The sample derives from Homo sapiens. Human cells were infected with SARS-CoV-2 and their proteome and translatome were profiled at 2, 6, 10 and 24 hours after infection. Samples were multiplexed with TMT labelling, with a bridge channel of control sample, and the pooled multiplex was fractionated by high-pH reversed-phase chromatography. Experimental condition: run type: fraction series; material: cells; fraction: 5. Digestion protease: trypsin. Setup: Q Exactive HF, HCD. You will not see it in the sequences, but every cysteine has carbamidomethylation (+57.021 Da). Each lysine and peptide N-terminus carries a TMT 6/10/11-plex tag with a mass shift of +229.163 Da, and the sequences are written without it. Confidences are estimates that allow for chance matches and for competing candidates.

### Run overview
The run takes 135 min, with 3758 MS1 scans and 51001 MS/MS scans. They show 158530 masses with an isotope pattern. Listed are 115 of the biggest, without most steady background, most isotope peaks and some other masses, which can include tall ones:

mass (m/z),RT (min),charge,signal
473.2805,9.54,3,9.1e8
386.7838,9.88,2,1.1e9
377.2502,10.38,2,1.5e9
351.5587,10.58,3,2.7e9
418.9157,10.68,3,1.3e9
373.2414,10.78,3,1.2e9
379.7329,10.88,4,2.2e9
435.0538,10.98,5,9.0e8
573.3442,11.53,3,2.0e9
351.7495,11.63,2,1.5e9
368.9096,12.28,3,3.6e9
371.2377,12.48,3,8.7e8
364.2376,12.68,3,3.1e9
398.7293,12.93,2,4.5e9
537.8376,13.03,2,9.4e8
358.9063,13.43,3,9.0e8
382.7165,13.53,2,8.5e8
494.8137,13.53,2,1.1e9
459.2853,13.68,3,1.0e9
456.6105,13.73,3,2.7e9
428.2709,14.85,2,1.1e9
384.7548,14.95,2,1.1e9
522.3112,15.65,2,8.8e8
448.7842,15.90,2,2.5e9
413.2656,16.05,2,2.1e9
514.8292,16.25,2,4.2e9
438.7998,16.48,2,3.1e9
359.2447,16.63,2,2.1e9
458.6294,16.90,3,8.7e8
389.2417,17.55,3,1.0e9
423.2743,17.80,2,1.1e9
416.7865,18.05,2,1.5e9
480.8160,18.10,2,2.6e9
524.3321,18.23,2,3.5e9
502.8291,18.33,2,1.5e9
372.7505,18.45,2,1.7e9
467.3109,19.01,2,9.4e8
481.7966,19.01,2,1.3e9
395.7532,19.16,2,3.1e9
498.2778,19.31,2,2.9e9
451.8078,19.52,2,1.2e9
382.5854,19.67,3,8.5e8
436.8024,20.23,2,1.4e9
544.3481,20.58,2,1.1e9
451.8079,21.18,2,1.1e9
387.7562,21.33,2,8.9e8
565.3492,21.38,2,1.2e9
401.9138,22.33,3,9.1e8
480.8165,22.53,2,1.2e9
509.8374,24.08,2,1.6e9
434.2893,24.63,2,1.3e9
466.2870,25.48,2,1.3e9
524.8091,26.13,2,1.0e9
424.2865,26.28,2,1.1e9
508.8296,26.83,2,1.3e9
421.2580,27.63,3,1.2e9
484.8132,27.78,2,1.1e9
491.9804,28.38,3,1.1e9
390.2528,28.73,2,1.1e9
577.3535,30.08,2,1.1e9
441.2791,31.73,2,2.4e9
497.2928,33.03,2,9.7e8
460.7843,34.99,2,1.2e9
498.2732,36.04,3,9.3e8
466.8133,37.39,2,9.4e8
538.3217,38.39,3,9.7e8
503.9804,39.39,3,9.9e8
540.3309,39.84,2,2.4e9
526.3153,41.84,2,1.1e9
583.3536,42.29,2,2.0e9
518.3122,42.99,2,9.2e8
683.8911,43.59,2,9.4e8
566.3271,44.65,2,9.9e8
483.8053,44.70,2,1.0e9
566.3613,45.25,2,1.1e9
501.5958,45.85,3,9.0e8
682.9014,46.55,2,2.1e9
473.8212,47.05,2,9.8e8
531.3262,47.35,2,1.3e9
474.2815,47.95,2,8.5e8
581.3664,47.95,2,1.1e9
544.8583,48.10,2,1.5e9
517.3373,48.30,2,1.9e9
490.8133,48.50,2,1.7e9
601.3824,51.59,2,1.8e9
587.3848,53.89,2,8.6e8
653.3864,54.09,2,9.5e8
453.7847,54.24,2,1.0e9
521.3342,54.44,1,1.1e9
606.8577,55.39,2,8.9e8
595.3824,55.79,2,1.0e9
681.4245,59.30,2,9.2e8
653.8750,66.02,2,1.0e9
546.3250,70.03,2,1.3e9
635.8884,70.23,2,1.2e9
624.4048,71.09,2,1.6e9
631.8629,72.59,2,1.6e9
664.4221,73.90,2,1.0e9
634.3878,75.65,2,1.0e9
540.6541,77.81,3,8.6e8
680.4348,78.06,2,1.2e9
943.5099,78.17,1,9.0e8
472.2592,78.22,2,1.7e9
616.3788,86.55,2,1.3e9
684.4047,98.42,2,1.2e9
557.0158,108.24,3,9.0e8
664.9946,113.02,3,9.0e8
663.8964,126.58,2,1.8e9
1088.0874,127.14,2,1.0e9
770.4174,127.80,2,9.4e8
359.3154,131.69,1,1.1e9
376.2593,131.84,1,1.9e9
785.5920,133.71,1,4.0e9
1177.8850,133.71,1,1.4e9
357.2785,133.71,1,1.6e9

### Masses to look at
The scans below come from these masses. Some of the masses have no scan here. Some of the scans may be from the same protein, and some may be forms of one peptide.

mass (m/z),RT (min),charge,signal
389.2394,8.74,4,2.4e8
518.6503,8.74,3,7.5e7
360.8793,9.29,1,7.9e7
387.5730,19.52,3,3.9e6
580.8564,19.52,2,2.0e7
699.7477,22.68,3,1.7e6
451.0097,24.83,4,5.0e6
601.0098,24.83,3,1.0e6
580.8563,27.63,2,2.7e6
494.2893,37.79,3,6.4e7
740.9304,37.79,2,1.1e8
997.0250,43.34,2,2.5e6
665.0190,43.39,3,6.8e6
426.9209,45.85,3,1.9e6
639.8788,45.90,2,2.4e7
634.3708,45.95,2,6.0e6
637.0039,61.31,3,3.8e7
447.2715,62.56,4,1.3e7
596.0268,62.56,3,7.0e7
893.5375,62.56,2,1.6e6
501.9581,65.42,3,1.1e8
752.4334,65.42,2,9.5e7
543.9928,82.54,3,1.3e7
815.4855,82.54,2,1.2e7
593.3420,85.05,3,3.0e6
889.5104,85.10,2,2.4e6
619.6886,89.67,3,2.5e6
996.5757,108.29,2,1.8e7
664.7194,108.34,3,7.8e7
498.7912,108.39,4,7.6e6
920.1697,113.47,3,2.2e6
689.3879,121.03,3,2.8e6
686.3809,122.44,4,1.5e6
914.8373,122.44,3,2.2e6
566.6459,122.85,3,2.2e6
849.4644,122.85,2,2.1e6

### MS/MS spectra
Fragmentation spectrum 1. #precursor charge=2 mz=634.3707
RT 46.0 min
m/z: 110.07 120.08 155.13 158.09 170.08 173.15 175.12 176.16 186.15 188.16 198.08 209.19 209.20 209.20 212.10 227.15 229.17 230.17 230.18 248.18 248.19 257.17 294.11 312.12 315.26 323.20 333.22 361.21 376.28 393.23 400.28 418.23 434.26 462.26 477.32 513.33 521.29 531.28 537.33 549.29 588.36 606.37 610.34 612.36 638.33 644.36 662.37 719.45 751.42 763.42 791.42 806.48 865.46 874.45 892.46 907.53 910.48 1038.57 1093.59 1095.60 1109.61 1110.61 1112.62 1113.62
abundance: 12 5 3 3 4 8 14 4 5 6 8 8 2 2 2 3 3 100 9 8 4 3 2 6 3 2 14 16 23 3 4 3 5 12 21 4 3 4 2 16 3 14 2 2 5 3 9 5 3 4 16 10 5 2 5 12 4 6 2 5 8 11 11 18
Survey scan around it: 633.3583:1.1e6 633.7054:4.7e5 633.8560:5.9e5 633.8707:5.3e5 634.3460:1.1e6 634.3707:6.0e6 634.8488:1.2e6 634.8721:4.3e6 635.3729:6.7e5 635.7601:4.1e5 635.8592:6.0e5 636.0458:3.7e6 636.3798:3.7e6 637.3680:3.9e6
Labelled peaks:
376.28 y1
477.32 y2
606.37 y3
719.45 y4
806.48 y5
907.53 y6
361.21 b1
462.26 b2
549.29 b3
662.37 b4
791.42 b5
892.46 b6
588.36 y3-18
531.28 b3-18
644.36 b4-18
874.45 b6-18
333.22 a1
434.26 a2
521.29 a3
763.42 a5
230.17 tag ion
Peptide candidates:
#1 MTSLETK | firm

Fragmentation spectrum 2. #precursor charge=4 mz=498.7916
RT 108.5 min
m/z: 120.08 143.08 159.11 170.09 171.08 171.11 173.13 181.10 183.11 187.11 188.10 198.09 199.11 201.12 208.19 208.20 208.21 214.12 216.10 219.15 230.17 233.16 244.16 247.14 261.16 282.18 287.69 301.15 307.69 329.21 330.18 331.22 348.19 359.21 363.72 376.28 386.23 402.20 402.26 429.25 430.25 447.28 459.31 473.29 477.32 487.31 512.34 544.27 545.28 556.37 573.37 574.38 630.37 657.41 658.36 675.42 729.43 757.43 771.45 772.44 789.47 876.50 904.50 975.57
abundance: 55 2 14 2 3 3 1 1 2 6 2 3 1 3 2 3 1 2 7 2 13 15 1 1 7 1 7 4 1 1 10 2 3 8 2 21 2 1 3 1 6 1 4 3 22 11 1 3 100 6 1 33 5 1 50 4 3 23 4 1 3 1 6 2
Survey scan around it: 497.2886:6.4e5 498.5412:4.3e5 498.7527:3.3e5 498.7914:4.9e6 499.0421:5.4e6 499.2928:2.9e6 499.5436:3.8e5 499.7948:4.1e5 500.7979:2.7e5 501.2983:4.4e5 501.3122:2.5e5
Labelled peaks:
376.28 y1
477.32 y2
574.38 y3
287.69 y3^2
675.42 y4
789.47 y5
975.57 y7
359.21 b1
430.25 b2
545.28 b3
658.36 b4
757.43 b5
904.50 b6
459.31 y2-18
556.37 y3-18
657.41 y4-18
329.21 y4-18^2
771.45 y5-18
772.44 y5-17
386.23 y5-18^2
331.22 a1
402.26 a2
630.37 a4
729.43 a5
876.50 a6
159.11 internal-SV-28
171.11 internal-TP-28
173.13 internal-IS-28
181.10 internal-TP-18
183.11 internal-IS-18
187.11 internal-SV
188.10 internal-NT-28
198.09 internal-NT-18
199.11 internal-TP
201.12 internal-IS
214.12 internal-VN
216.10 internal-NT
219.15 internal-VF-28
233.16 internal-FI-28
247.14 internal-VF
261.16 internal-FI
301.15 internal-SVN
330.18 internal-FIS-18
348.19 internal-FIS
402.20 internal-SVNT
120.08 Imm-F
230.17 tag ion
Peptide candidates:
#1 EADLVFISVNTPTK | firm

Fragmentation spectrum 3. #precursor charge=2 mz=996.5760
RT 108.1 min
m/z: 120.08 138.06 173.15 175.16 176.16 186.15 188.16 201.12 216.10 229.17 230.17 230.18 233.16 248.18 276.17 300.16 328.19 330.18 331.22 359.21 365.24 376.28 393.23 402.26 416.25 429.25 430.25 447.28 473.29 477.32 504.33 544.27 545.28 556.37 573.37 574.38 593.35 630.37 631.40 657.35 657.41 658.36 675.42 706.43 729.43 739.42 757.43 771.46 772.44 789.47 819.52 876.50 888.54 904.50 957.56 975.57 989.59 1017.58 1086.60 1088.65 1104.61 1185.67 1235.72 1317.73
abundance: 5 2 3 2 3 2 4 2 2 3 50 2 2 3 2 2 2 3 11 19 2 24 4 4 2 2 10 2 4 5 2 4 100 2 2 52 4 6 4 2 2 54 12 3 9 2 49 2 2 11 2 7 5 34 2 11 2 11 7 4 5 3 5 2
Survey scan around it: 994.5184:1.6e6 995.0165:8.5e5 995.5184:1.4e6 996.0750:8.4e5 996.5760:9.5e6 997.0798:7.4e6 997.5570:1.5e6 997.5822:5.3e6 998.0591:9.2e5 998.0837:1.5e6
The same neutral mass as scan 2, in a different charge state and at about the same time. Shared peaks include scan 2's b5, b6, y1, y2, y3, y4, y5 and y7.
Labelled peaks:
376.28 y1
477.32 y2
574.38 y3
675.42 y4
789.47 y5
888.54 y6
975.57 y7
1088.65 y8
1235.72 y9
359.21 b1
430.25 b2
545.28 b3
658.36 b4
757.43 b5
904.50 b6
1017.58 b7
1104.61 b8
1317.73 b10
556.37 y3-18
657.41 y4-18
771.46 y5-18
772.44 y5-17
957.56 y7-18
739.42 b5-18
1086.60 b8-18
1185.67 b9-18
331.22 a1
402.26 a2
630.37 a4
729.43 a5
876.50 a6
989.59 a7
201.12 internal-IS
216.10 internal-NT
300.16 internal-ADL
328.19 internal-DLV
120.08 Imm-F
230.17 tag ion
Peptide candidates:
#1 EADLVFISVNTPTK | firm

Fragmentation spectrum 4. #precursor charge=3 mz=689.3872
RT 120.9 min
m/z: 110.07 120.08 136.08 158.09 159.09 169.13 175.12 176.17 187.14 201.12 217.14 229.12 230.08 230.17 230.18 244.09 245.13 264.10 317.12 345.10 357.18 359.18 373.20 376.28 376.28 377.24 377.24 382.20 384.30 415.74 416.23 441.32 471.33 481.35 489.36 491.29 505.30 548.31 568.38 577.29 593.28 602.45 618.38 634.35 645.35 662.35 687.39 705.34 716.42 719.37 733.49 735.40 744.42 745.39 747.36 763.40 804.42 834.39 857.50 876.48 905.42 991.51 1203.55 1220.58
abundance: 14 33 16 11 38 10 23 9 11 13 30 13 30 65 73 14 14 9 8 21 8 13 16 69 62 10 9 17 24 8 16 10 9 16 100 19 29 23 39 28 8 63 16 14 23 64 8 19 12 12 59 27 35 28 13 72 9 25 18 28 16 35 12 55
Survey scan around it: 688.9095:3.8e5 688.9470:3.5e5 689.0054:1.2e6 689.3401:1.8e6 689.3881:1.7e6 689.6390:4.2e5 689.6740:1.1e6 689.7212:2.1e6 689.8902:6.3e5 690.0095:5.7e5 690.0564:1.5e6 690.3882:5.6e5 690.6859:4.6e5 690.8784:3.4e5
Labelled peaks:
376.28 y1
489.36 y2
602.45 y3
733.49 y4
377.24 b1
491.29 b2
548.31 b3
662.35 b4
763.40 b5
876.48 b6
991.51 b7
1220.58 b9
745.39 b5-18
1203.55 b9-17
634.35 a4
735.40 a5
201.12 internal-LD-28
217.14 internal-IM-28
229.12 internal-LD
230.08 internal-DN
245.13 internal-IM
345.10 internal-DND
120.08 Imm-F
230.17 tag ion
Peptide candidates:
#1 FNGNTLDNDIMLIK | firm

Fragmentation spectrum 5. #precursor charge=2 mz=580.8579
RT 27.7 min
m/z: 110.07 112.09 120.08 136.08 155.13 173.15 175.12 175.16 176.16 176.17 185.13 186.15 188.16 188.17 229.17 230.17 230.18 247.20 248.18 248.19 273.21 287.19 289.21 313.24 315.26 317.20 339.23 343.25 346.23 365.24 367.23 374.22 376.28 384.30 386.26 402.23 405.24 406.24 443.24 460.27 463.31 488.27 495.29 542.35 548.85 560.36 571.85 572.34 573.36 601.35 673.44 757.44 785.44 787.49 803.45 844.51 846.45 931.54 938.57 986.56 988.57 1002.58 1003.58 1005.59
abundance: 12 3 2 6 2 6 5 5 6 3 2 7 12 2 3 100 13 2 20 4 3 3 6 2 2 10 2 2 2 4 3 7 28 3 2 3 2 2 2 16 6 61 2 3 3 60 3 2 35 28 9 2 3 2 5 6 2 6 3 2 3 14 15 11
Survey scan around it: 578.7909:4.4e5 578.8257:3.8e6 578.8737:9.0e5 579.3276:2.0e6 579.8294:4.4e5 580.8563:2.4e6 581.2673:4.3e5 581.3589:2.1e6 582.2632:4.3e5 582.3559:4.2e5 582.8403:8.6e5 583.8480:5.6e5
Labelled peaks:
376.28 y1
463.31 y2
560.36 y3
673.44 y4
787.49 y5
844.51 y6
317.20 b1
374.22 b2
488.27 b3
601.35 b4
785.44 b6
542.35 y3-18
289.21 a1
346.23 a2
460.27 a3
573.36 a4
757.44 a6
571.85 parent-18^2
572.34 parent-17^2
230.17 tag ion
Peptide candidates:
#1 SGNLPSK | firm

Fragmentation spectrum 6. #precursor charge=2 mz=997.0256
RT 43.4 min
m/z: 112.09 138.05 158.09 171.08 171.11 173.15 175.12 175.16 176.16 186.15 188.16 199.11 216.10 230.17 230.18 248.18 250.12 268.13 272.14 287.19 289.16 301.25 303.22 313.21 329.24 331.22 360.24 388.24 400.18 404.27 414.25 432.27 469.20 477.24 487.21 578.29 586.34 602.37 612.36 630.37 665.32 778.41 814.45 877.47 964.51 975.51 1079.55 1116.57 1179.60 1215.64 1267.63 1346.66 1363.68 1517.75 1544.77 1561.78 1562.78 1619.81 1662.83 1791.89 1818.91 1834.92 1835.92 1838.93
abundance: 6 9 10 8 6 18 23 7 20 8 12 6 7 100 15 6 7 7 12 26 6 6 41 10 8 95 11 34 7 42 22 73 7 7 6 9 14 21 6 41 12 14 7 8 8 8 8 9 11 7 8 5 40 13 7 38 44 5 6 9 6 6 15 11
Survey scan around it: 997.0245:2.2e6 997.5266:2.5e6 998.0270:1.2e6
Labelled peaks:
175.12 y1
289.16 y2
477.24 y4
578.29 y5
665.32 y6
778.41 y7
877.47 y8
964.51 y9
1179.60 y11
1363.68 y13
1561.78 y15
1662.83 y16
331.22 b1
432.27 b2
630.37 b4
814.45 b6
1116.57 b9
1215.64 b10
158.09 y1-17
272.14 y2-17
1346.66 y13-17
414.25 b2-18
612.36 b4-18
303.22 a1
404.27 a2
602.37 a4
171.11 internal-TP-28
199.11 internal-TP
216.10 internal-TN
400.18 internal-PSTN
487.21 internal-PSTNS
112.09 Imm-R-17
230.17 tag ion
1562.78 y15 M+1
Peptide candidates:
#1 TTPTPSTNSVLSTSTNR | firm

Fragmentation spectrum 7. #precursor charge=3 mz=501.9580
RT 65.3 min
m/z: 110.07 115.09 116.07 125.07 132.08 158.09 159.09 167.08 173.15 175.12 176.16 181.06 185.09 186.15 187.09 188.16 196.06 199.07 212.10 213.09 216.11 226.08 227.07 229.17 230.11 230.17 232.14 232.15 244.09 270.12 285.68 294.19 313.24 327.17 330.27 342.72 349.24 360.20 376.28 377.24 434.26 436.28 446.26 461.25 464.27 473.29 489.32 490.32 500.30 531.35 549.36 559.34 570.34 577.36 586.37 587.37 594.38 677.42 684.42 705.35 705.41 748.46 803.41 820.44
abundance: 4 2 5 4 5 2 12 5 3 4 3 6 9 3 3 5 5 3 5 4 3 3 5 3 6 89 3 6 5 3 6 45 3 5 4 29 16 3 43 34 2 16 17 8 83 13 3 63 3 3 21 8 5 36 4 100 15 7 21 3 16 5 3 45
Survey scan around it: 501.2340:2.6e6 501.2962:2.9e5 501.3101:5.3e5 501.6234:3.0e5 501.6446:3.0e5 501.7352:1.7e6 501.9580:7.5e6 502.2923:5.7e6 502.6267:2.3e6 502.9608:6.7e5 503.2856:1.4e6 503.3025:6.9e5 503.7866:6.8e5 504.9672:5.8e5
Labelled peaks:
376.28 y1
490.32 y2
587.37 y3
294.19 y3^2
684.42 y4
342.72 y4^2
377.24 b1
464.27 b2
577.36 b3
705.41 b4
820.44 b5
473.29 y2-17
570.34 y3-17
285.68 y3-17^2
446.26 b2-18
559.34 b3-18
803.41 b5-17
349.24 a1
436.28 a2
549.36 a3
677.42 a4
185.09 internal-DP-28
212.10 internal-PN
213.09 internal-DP
244.09 internal-QD
230.17 tag ion
Peptide candidates:
#1 FSLQDPPNK | firm

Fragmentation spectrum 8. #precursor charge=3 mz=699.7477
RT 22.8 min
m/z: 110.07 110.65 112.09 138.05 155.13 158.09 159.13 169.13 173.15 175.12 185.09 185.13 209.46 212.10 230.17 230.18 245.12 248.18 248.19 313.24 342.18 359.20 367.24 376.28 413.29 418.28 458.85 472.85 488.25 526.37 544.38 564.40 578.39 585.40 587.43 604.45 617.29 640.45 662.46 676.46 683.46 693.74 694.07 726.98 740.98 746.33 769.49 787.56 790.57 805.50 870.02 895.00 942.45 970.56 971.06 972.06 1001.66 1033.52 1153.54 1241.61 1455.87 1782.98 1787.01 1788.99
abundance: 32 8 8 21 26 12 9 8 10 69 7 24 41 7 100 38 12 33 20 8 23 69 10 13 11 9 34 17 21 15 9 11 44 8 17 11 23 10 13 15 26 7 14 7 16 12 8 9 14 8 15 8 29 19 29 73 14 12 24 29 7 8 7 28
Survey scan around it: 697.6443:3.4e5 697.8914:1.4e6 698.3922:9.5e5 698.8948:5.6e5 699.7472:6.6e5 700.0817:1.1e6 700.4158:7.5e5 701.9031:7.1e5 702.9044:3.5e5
Labelled peaks:
175.12 y1
359.20 y3
488.25 y4
617.29 y5
746.33 y6
942.45 y8
1153.54 y10
587.43 b1
472.85 b2^2
578.39 b4^2
676.46 b6^2
740.98 b7^2
805.50 b8^2
870.02 b9^2
158.09 y1-17
245.12 y2-17
342.18 y3-17
693.74 parent-18^3
694.07 parent-17^3
112.09 Imm-R-17
230.17 tag ion
Peptide candidates:
#1 KKPNPVEEEPSR | firm

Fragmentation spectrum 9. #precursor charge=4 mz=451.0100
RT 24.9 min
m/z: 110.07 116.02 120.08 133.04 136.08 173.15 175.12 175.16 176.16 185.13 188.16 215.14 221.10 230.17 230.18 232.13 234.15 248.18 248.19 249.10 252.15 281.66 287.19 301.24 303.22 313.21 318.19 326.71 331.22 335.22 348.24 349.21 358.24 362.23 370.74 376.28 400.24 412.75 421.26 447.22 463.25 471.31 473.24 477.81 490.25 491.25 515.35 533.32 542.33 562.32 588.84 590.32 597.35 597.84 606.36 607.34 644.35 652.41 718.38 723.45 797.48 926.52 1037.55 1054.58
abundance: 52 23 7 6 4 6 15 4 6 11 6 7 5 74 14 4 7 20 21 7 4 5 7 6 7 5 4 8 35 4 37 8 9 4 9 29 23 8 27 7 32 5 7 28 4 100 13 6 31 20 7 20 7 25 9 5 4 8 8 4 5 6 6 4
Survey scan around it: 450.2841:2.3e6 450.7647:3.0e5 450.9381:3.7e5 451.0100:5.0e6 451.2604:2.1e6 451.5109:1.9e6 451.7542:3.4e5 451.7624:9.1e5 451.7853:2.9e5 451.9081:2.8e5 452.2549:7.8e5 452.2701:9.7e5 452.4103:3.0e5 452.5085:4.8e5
Labelled peaks:
376.28 y1
335.22 y3^2
370.74 y4^2
421.26 y5^2
477.81 y6^2
542.33 y7^2
606.36 y8^2
331.22 b1
491.25 b2
590.32 b3
718.38 b4
515.35 y2-17
652.41 y3-17
326.71 y3-17^2
723.45 y4-17
362.23 y4-17^2
412.75 y5-17^2
533.32 y7-18^2
597.35 y8-18^2
597.84 y8-17^2
473.24 b2-18
303.22 a1
463.25 a2
562.32 a3
215.14 internal-IT
110.07 Imm-H
133.04 Imm-C(cam)
230.17 tag ion
Peptide candidates:
#1 TCVQEITAHRK | firm

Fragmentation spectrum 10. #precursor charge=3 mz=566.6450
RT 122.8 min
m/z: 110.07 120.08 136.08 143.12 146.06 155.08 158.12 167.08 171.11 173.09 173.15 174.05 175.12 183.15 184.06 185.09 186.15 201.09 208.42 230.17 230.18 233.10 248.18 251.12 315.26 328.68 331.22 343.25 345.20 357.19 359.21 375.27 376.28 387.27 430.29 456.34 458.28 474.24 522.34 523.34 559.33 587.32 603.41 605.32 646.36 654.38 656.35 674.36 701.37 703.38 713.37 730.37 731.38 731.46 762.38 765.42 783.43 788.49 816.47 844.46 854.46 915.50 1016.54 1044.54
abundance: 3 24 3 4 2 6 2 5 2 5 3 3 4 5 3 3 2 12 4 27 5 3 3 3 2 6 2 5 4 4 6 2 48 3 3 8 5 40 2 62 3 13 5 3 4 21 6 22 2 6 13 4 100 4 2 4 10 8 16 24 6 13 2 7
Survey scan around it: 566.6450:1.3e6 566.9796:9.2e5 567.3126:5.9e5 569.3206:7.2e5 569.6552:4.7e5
Labelled peaks:
376.28 y1
523.34 y2
654.38 y3
783.43 y4
854.46 y5
359.21 b1
474.24 b2
587.32 b3
674.36 b4
731.38 b5
844.46 b6
915.50 b7
1044.54 b8
765.42 y4-18
656.35 b4-18
713.37 b5-18
331.22 a1
559.33 a3
646.36 a4
703.38 a5
816.47 a6
1016.54 a8
143.12 internal-GI-28
171.11 internal-GI
173.09 internal-AE-28
201.09 internal-AE
120.08 Imm-F
230.17 tag ion
Peptide candidates:
#1 EDLSGIAEMFK | firm

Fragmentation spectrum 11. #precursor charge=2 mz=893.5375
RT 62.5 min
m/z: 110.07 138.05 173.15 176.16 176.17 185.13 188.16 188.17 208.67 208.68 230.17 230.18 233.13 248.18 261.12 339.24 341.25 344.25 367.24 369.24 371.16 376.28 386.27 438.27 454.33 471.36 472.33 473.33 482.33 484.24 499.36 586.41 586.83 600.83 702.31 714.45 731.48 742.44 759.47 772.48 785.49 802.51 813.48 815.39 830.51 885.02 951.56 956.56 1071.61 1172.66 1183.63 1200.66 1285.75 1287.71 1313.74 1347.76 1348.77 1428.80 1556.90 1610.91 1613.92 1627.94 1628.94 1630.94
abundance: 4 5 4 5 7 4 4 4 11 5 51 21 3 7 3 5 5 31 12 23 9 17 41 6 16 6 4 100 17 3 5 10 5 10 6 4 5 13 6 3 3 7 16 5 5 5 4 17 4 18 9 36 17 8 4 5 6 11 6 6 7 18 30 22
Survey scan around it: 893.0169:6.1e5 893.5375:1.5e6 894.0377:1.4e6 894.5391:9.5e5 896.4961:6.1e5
Labelled peaks:
376.28 y1
473.33 y2
586.41 y3
772.48 y5
956.56 y7
1287.71 y10
386.27 b1
499.36 b2
759.47 b4
830.51 b5
1071.61 b8
1200.66 b9
600.83 b9^2
1313.74 b10
586.83 y9-18^2
482.33 b2-17
742.44 b4-17
813.48 b5-17
1183.63 b9-17
471.36 a2
731.48 a4
802.51 a5
1172.66 a9
1285.75 a10
885.02 parent-17^2
233.13 internal-PY-28
261.12 internal-PY
371.16 internal-PSGE
484.24 internal-PSGEI
230.17 tag ion
Peptide candidates:
#1 RIPYAPSGEIPK | firm

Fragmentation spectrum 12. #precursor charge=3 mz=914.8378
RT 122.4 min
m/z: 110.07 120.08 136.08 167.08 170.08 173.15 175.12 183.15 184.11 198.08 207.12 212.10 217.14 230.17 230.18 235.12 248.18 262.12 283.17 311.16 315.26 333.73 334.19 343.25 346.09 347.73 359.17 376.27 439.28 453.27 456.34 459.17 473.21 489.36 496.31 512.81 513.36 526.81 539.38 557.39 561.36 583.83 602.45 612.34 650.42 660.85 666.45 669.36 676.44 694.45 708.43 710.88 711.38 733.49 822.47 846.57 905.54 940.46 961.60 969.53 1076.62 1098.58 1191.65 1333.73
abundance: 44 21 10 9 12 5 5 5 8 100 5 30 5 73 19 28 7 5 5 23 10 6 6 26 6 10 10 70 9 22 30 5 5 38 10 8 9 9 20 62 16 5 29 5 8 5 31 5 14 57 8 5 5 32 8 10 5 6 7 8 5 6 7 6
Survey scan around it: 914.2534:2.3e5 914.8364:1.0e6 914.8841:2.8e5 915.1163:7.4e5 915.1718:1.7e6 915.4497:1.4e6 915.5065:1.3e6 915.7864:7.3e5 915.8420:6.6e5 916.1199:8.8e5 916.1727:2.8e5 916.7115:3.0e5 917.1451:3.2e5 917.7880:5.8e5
Against scan 4, the neutral mass is about 676.35 Da heavier. Recurring here: that scan's y1, y2, y3 and y4.
Labelled peaks:
376.27 y1
489.36 y2
602.45 y3
733.49 y4
846.57 y5
961.60 y6
1076.62 y7
1191.65 y8
343.25 b1
456.34 b2
557.39 b3
694.45 b4
347.73 b4^2
905.54 b6
453.27 b6^2
526.81 b7^2
583.83 b8^2
612.34 b9^2
669.36 b10^2
539.38 b3-18
676.44 b4-18
660.85 b10-17^2
710.88 b11-18^2
711.38 b11-17^2
940.46 b15-17^2
315.26 a1
666.45 a4
184.11 internal-PN-28
207.12 internal-HP-28
212.10 internal-PN
235.12 internal-HP
262.12 internal-NF
346.09 internal-DN[Deamidated]D
359.17 internal-PNF
459.17 internal-LDN[Deamidated]D
473.21 internal-PNFN
110.07 Imm-H
120.08 Imm-F
230.17 tag ion
Peptide candidates:
#1 IITHPNFNGNTLDN[Deamidated]DIMLIK | firm

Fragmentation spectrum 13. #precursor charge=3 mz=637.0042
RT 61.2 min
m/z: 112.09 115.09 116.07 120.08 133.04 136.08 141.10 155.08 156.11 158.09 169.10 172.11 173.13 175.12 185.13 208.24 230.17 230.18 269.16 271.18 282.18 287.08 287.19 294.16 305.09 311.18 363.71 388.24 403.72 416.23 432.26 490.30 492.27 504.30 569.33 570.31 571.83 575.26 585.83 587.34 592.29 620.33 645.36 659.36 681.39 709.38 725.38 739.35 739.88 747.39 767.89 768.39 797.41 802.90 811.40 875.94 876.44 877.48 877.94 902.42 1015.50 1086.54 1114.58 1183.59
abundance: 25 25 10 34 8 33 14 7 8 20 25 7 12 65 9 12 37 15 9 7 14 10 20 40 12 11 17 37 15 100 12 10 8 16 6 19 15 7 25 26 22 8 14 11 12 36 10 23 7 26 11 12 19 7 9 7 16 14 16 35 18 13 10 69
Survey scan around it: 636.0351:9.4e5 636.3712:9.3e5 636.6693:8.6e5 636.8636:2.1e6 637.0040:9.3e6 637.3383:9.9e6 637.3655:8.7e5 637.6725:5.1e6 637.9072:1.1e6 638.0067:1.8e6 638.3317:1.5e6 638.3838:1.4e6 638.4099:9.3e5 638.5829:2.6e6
Labelled peaks:
175.12 y1
432.26 y4
592.29 y5
739.35 y6
902.42 y7
1015.50 y8
1086.54 y9
1183.59 y10
747.39 y13^2
287.19 b1
416.23 b2
570.31 b4
363.71 b5^2
504.30 b8^2
585.83 b9^2
659.36 b10^2
767.89 b12^2
811.40 b13^2
158.09 y1-17
271.18 y2-17
575.26 y5-17
709.38 b5-17
403.72 b6-17^2
877.48 b7-17
388.24 a2
141.10 internal-PA-28
155.08 internal-PG
169.10 internal-PA
185.13 internal-AL
282.18 internal-PAL
287.08 internal-CGS-18
305.09 internal-CGS
311.18 internal-PGR
112.09 Imm-R-17
120.08 Imm-F
133.04 Imm-C(cam)
136.08 Imm-Y
230.17 tag ion
768.39 b12^2 M+1
Peptide candidates:
#1 GEPGRPALYFCGSIR | firm

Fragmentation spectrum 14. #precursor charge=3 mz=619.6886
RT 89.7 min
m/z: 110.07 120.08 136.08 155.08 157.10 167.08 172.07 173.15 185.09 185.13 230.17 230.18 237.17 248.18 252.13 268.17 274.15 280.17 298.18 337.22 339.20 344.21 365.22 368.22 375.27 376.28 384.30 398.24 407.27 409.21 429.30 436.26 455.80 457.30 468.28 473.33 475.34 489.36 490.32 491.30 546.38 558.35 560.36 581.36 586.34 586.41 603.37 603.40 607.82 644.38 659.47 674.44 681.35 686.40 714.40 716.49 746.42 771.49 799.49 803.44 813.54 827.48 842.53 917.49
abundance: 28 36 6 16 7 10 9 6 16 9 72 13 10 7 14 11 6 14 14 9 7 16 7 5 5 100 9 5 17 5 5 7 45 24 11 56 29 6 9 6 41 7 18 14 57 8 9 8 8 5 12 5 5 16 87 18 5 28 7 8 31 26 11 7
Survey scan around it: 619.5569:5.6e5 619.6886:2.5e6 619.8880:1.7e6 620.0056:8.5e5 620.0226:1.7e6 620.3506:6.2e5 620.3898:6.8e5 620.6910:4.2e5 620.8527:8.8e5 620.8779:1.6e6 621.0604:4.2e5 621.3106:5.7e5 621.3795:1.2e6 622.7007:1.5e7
Labelled peaks:
376.28 y1
473.33 y2
237.17 y2^2
560.36 y3
746.42 y5
803.44 y6
917.49 y7
344.21 b1
457.30 b2
586.34 b3
714.40 b4
827.48 b5
429.30 a2
558.35 a3
686.40 a4
799.49 a5
398.24 internal-ILNG
230.17 tag ion
Peptide candidates:
#1 NLEQILNGGESPK | firm

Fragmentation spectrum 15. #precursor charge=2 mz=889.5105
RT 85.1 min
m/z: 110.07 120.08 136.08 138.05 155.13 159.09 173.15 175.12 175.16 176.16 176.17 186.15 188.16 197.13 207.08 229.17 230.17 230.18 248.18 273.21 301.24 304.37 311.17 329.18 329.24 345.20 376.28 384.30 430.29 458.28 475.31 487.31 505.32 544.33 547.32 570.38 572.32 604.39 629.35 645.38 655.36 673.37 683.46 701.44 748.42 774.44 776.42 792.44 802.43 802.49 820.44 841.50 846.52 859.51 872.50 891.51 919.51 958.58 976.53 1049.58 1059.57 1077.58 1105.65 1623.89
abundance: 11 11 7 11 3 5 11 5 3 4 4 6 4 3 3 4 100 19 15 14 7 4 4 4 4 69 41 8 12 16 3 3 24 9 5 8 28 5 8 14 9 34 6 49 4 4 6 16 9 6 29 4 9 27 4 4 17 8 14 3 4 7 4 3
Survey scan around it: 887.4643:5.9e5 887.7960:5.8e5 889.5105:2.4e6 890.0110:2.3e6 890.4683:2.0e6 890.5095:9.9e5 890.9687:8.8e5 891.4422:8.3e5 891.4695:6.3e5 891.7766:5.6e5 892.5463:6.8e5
Labelled peaks:
376.28 y1
505.32 y2
604.39 y3
701.44 y4
802.49 y5
859.51 y6
958.58 y7
1105.65 y8
345.20 b1
458.28 b2
572.32 b3
673.37 b4
820.44 b5
919.51 b6
976.53 b7
1077.58 b8
487.31 y2-18
841.50 y6-18
655.36 b4-18
802.43 b5-18
1059.57 b8-18
430.29 a2
544.33 a3
645.38 a4
792.44 a5
891.51 a6
1049.58 a8
197.13 internal-PV
311.17 internal-INT-18
329.18 internal-INT
120.08 Imm-F
230.17 tag ion
Peptide candidates:
#1 DINTFVGTPVEK | firm

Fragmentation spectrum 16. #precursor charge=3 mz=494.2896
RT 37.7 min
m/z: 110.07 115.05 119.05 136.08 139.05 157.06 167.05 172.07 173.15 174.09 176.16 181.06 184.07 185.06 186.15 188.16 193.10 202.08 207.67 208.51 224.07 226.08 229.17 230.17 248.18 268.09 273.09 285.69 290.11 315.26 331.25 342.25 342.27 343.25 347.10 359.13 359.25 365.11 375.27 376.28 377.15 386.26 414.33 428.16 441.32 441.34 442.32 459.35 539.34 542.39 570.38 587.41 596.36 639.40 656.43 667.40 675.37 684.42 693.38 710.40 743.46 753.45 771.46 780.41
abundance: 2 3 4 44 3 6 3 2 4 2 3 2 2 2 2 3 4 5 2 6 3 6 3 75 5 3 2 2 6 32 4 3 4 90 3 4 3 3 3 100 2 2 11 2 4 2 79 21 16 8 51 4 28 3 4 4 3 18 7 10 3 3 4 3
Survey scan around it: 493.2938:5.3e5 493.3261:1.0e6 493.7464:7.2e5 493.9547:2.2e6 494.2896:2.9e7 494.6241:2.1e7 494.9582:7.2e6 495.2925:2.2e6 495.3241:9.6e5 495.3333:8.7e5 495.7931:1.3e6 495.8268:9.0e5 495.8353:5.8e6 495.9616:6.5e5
Labelled peaks:
376.28 y1
539.34 y2
596.36 y3
710.40 y4
343.25 b1
442.32 b2
570.38 b3
684.42 b4
771.46 b5
359.25 y1-17
693.38 y4-17
780.41 y5-17
667.40 b4-17
753.45 b5-18
315.26 a1
414.33 a2
542.39 a3
656.43 a4
743.46 a5
172.07 internal-NG
174.09 internal-NS-28
184.07 internal-NS-18
202.08 internal-NS
136.08 Imm-Y
230.17 tag ion
Peptide candidates:
#1 IVQNSNGYK | firm

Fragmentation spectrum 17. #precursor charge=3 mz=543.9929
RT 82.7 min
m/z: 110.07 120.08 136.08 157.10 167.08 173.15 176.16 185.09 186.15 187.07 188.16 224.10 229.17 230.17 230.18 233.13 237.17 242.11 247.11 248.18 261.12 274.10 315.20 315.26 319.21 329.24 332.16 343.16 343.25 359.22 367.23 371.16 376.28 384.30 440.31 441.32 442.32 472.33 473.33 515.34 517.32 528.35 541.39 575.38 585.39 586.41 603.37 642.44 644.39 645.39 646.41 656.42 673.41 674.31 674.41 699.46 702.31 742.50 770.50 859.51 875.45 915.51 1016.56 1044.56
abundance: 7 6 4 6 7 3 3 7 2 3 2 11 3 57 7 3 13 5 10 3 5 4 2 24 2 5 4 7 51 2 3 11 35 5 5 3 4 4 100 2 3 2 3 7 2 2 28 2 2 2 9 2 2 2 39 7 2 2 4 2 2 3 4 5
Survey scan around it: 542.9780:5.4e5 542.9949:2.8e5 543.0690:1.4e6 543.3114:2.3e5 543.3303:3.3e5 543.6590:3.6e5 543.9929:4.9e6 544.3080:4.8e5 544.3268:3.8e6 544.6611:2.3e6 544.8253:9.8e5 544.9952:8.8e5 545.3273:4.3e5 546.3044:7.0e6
Relative to scan 11, this peptide measures about 156.10 Da lighter. Shared peaks include scan 11's y1, y2 and y3. Moved by the same mass: that scan's b2 to 343.25 (b1 here), b4 to 603.37 (b3 here), b5 to 674.41 (b4 here), b8 to 915.51 (b7 here), b9 to 1044.56 (b8 here).
Labelled peaks:
376.28 y1
473.33 y2
237.17 y2^2
586.41 y3
859.51 y6
343.25 b1
440.31 b2
603.37 b3
674.41 b4
915.51 b7
1044.56 b8
315.26 a1
575.38 a3
646.41 a4
1016.56 a8
157.10 internal-PS-28
167.08 internal-PS-18
185.09 internal-PS
187.07 internal-GE
224.10 internal-PSG-18
233.13 internal-PY-28
242.11 internal-PSG
261.12 internal-PY
274.10 internal-SGE
332.16 internal-PYA
371.16 internal-PSGE
136.08 Imm-Y
230.17 tag ion
Peptide candidates:
#1 IPYAPSGEIPK | firm

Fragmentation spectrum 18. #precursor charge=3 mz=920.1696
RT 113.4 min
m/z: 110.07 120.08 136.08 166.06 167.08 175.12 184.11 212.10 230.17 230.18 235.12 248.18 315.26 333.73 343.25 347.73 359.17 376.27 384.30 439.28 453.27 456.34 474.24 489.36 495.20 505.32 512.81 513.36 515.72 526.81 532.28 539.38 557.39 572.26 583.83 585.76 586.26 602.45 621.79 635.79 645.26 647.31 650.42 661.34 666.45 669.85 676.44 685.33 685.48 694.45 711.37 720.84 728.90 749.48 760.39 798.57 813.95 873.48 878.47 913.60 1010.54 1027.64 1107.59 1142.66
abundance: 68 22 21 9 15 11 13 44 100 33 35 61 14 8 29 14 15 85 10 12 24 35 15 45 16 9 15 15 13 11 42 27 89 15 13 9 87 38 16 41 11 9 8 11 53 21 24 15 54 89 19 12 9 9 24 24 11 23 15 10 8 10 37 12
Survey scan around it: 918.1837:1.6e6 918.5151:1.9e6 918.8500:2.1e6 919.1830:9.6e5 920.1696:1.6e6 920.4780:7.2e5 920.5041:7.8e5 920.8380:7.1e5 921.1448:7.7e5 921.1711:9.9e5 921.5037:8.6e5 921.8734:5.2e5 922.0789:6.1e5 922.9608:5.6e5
Against scan 12, the neutral mass is about 16.00 Da heavier. Recurring here: that scan's b4, b4^2, b6^2, b7^2, b8^2, y1, y2 and y3. Moved by the same mass: scan 12's y4 to 749.48.
Labelled peaks:
376.27 y1
489.36 y2
602.45 y3
749.48 y4
343.25 b1
456.34 b2
557.39 b3
694.45 b4
347.73 b4^2
453.27 b6^2
526.81 b7^2
583.83 b8^2
669.85 b10^2
685.48 y4-64
798.57 y5-64
913.60 y6-64
1027.64 y7-64
1142.66 y8-64
539.38 b3-18
676.44 b4-18
661.34 b10-17^2
711.37 b11-18^2
315.26 a1
666.45 a4
184.11 internal-PN-28
212.10 internal-PN
235.12 internal-HP
359.17 internal-PNF
645.26 internal-PNFNGN[Deamidated]
110.07 Imm-H
120.08 Imm-F
230.17 tag ion
Peptide candidates:
#1 IITHPNFNGN[Deamidated]TLDNDIM[Oxidation]LIK | fair
#2 IITHPNFN[Deamidated]GNTLDNDIM[Oxidation]LIK | speculative
Positional isomers that this scan does not fully resolve.

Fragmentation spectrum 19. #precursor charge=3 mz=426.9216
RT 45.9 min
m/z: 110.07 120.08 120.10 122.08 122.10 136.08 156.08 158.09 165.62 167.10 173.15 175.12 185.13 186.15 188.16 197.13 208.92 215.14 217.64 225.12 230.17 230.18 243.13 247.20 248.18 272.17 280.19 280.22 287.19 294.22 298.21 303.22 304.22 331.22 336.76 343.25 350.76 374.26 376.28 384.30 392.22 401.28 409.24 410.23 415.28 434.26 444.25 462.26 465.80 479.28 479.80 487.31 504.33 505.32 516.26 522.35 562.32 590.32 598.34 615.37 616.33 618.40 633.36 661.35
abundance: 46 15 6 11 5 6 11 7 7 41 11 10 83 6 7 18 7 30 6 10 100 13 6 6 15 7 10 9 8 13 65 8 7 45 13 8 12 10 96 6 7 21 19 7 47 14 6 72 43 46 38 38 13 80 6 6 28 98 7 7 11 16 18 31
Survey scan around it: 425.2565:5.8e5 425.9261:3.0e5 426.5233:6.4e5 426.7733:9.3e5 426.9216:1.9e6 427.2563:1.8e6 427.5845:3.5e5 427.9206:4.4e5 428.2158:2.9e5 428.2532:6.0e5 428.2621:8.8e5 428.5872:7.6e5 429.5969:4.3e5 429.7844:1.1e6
Labelled peaks:
376.28 y1
505.32 y2
618.40 y3
331.22 b1
462.26 b2
590.32 b3
661.35 b4
487.31 y2-18
444.25 b2-18
303.22 a1
434.26 a2
562.32 a3
633.36 a4
230.17 tag ion
Peptide candidates:
#1 TMQALEK | firm

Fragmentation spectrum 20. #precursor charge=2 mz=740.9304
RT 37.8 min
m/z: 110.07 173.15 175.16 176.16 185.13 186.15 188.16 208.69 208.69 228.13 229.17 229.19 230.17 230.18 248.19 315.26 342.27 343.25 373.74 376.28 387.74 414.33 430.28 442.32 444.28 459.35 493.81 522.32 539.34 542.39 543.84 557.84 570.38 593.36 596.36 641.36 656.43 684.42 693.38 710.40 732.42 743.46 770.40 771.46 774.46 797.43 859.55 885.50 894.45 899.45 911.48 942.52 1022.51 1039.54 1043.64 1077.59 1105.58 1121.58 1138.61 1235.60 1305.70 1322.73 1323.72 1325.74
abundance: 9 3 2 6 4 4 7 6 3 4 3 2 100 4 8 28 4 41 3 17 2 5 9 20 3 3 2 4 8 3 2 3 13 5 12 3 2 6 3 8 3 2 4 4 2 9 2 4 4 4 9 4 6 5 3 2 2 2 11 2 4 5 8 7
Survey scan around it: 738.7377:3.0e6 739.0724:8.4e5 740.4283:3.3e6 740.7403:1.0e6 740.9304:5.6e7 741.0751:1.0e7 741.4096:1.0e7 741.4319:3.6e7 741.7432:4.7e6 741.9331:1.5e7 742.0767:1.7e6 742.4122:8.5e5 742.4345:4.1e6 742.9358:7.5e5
The same neutral mass as scan 16, in a different charge state and at about the same time. Shared peaks include scan 16's b2, b3, b4, b5, y1, y2, y3 and y4.
Labelled peaks:
376.28 y1
539.34 y2
596.36 y3
710.40 y4
797.43 y5
911.48 y6
1039.54 y7
1138.61 y8
343.25 b1
442.32 b2
570.38 b3
684.42 b4
771.46 b5
885.50 b6
942.52 b7
1105.58 b8
693.38 y4-17
894.45 y6-17
1022.51 y7-17
1121.58 y8-17
315.26 a1
414.33 a2
542.39 a3
656.43 a4
743.46 a5
1077.59 a8
732.42 parent-17^2
228.13 internal-VQ
230.17 tag ion
Peptide candidates:
#1 IVQNSNGYK | firm

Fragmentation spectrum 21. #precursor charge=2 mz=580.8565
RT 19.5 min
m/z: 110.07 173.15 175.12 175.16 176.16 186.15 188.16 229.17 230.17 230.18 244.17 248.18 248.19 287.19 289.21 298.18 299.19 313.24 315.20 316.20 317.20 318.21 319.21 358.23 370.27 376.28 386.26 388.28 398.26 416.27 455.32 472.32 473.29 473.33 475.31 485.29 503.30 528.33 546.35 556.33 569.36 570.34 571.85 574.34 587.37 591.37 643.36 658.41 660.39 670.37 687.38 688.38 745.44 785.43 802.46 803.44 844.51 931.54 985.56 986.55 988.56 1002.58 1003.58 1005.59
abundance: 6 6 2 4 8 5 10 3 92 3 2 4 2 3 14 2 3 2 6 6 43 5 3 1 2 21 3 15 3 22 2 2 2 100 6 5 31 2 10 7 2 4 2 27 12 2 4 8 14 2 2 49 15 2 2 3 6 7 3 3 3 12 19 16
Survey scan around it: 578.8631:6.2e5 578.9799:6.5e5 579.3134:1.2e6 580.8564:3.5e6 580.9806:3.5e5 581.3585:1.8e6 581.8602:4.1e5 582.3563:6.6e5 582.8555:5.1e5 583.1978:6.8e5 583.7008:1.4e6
Labelled peaks:
376.28 y1
473.33 y2
587.37 y3
658.41 y4
745.44 y5
844.51 y6
317.20 b1
416.27 b2
503.30 b3
574.34 b4
688.38 b5
785.43 b6
455.32 y2-18
569.36 y3-18
570.34 y3-17
398.26 b2-18
485.29 b3-18
556.33 b4-18
670.37 b5-18
289.21 a1
388.28 a2
475.31 a3
546.35 a4
660.39 a5
571.85 parent-18^2
230.17 tag ion
Peptide candidates:
#1 SVSANPK | firm

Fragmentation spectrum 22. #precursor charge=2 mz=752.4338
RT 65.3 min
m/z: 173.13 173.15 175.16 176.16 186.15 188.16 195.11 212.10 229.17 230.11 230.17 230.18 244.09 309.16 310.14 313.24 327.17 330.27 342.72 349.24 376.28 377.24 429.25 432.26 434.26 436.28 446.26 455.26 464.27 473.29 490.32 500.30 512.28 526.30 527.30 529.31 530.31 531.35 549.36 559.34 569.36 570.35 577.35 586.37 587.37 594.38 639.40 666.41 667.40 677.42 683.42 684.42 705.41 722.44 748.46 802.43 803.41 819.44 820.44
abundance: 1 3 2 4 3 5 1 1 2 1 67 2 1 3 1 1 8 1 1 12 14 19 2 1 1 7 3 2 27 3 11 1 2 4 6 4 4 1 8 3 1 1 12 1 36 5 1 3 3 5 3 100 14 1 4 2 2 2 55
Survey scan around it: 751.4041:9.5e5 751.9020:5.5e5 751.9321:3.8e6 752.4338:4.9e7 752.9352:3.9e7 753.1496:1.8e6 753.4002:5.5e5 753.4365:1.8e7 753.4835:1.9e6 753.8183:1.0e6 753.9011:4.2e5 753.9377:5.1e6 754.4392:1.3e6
The same neutral mass as scan 7, at another charge and at about the same time. Shared peaks include scan 7's b3, b4, b5, y1, y2, y3, y4 and y4^2.
Labelled peaks:
376.28 y1
490.32 y2
587.37 y3
684.42 y4
342.72 y4^2
377.24 b1
464.27 b2
577.35 b3
705.41 b4
820.44 b5
473.29 y2-17
569.36 y3-18
570.35 y3-17
666.41 y4-18
667.40 y4-17
446.26 b2-18
559.34 b3-18
802.43 b5-18
803.41 b5-17
349.24 a1
436.28 a2
549.36 a3
677.42 a4
195.11 internal-PP
212.10 internal-PN
244.09 internal-QD
309.16 internal-PPN
310.14 internal-DPP
230.17 tag ion
Peptide candidates:
#1 FSLQDPPNK | firm

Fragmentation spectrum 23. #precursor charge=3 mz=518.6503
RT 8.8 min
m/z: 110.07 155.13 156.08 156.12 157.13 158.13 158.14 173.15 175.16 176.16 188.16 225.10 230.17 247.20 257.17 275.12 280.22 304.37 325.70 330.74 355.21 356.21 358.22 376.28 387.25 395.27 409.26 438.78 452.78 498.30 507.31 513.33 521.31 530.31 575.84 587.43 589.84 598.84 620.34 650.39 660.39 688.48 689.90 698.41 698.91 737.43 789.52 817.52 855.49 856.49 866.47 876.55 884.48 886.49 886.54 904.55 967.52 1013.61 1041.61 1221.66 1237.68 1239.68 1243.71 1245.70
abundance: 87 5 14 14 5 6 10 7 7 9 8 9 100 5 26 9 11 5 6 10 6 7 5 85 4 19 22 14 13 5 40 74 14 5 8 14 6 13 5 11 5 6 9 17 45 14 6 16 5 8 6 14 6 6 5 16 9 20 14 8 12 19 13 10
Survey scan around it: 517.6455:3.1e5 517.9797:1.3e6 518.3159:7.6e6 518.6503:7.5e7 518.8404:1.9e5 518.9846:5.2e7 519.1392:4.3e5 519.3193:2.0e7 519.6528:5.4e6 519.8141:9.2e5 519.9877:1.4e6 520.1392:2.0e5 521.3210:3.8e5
Labelled peaks:
376.28 y1
513.33 y2
257.17 y2^2
650.39 y3
325.70 y3^2
737.43 y4
866.47 y5
967.52 y6
587.43 b1
688.48 b2
817.52 b3
409.26 b3^2
904.55 b4
452.78 b4^2
1041.61 b5
521.31 b5^2
589.84 b6^2
886.54 b4-18
789.52 a3
876.55 a4
1013.61 a5
225.10 internal-SH
275.12 internal-HH
110.07 Imm-H
230.17 tag ion
Peptide candidates:
#1 KTESHHK | firm

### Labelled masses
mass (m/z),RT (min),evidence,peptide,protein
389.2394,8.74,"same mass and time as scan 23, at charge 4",KTESHHK,H2AC6 (or a close relative)
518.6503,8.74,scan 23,KTESHHK,H2AC6 (or a close relative)
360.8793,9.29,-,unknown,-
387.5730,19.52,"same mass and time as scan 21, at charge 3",SVSANPK,MARK2
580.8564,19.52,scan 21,SVSANPK,MARK2
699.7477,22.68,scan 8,KKPNPVEEEPSR,MKI67
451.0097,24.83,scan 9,TCVQEITAHRK,STRN3 (or a close relative)
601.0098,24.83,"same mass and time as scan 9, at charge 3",TCVQEITAHRK,STRN3 (or a close relative)
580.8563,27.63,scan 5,SGNLPSK,MKI67
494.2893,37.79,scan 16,IVQNSNGYK,UGDH
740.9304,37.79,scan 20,IVQNSNGYK,UGDH
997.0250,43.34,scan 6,TTPTPSTNSVLSTSTNR,MARK2
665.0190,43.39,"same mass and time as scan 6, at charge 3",TTPTPSTNSVLSTSTNR,MARK2
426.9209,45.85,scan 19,TMQALEK,QSER1 (or a close relative)
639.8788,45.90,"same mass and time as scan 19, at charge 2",TMQALEK,QSER1 (or a close relative)
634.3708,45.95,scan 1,MTSLETK,MKI67
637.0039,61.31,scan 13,GEPGRPALYFCGSIR,DNPH1
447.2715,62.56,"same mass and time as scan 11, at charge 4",RIPYAPSGEIPK,UGDH
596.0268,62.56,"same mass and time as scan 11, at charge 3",RIPYAPSGEIPK,UGDH
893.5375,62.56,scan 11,RIPYAPSGEIPK,UGDH
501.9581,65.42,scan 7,FSLQDPPNK,UGDH
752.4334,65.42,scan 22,FSLQDPPNK,UGDH
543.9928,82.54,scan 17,IPYAPSGEIPK,UGDH
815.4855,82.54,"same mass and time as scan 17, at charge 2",IPYAPSGEIPK,UGDH
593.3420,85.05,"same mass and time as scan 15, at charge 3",DINTFVGTPVEK,MKI67
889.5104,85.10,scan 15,DINTFVGTPVEK,MKI67
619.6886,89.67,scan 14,NLEQILNGGESPK,STRN3
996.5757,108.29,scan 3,EADLVFISVNTPTK,UGDH
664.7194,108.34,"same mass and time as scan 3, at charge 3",EADLVFISVNTPTK,UGDH
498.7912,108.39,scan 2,EADLVFISVNTPTK,UGDH
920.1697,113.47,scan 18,IITHPNFNGN[Deamidated]TLDNDIM[Oxidation]LIK (site uncertain),"Trypsin (P00761) of Sus scrofa, a contaminant"
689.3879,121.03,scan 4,FNGNTLDNDIMLIK,"Trypsin (P00761) of Sus scrofa, a contaminant"
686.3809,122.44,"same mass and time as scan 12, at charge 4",IITHPNFNGNTLDN[Deamidated]DIMLIK,"Trypsin (P00761) of Sus scrofa, a contaminant"
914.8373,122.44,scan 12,IITHPNFNGNTLDN[Deamidated]DIMLIK,"Trypsin (P00761) of Sus scrofa, a contaminant"
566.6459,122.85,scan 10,EDLSGIAEMFK,MKI67
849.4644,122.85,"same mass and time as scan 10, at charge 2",EDLSGIAEMFK,MKI67

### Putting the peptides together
- Scans 1, 5, 8, 10 and 15: 5 peptides of Proliferation marker protein Ki-67 (MKI67, P46013). These scans cover residues 621-627, 750-760, 851-857, 1916-1927 and 2652-2663 of its 3256 residues.
- Scans 2, 3, 7, 11, 16, 17, 20 and 22: 5 peptides of UDP-glucose 6-dehydrogenase (UGDH, O60701). These scans cover residues 81-94, 116-124 and 470-490 of its 494 residues.
- Scans 4, 12 and 18: 2 peptides of Trypsin (P00761, Sus scrofa), a common contaminant. These scans cover residues 78-97 of its 231 residues.
- Scans 6 and 21: 2 peptides of Serine/threonine-protein kinase MARK2 (MARK2, Q7KZI7). These scans cover residues 398-404 and 466-482 of its 788 residues.
- Scans 9 and 14: 2 peptides of Striatin-3 (STRN3, Q13033). These scans cover residues 219-231 and 756-766 of its 797 residues. 1 of the peptides could also come from a close relative.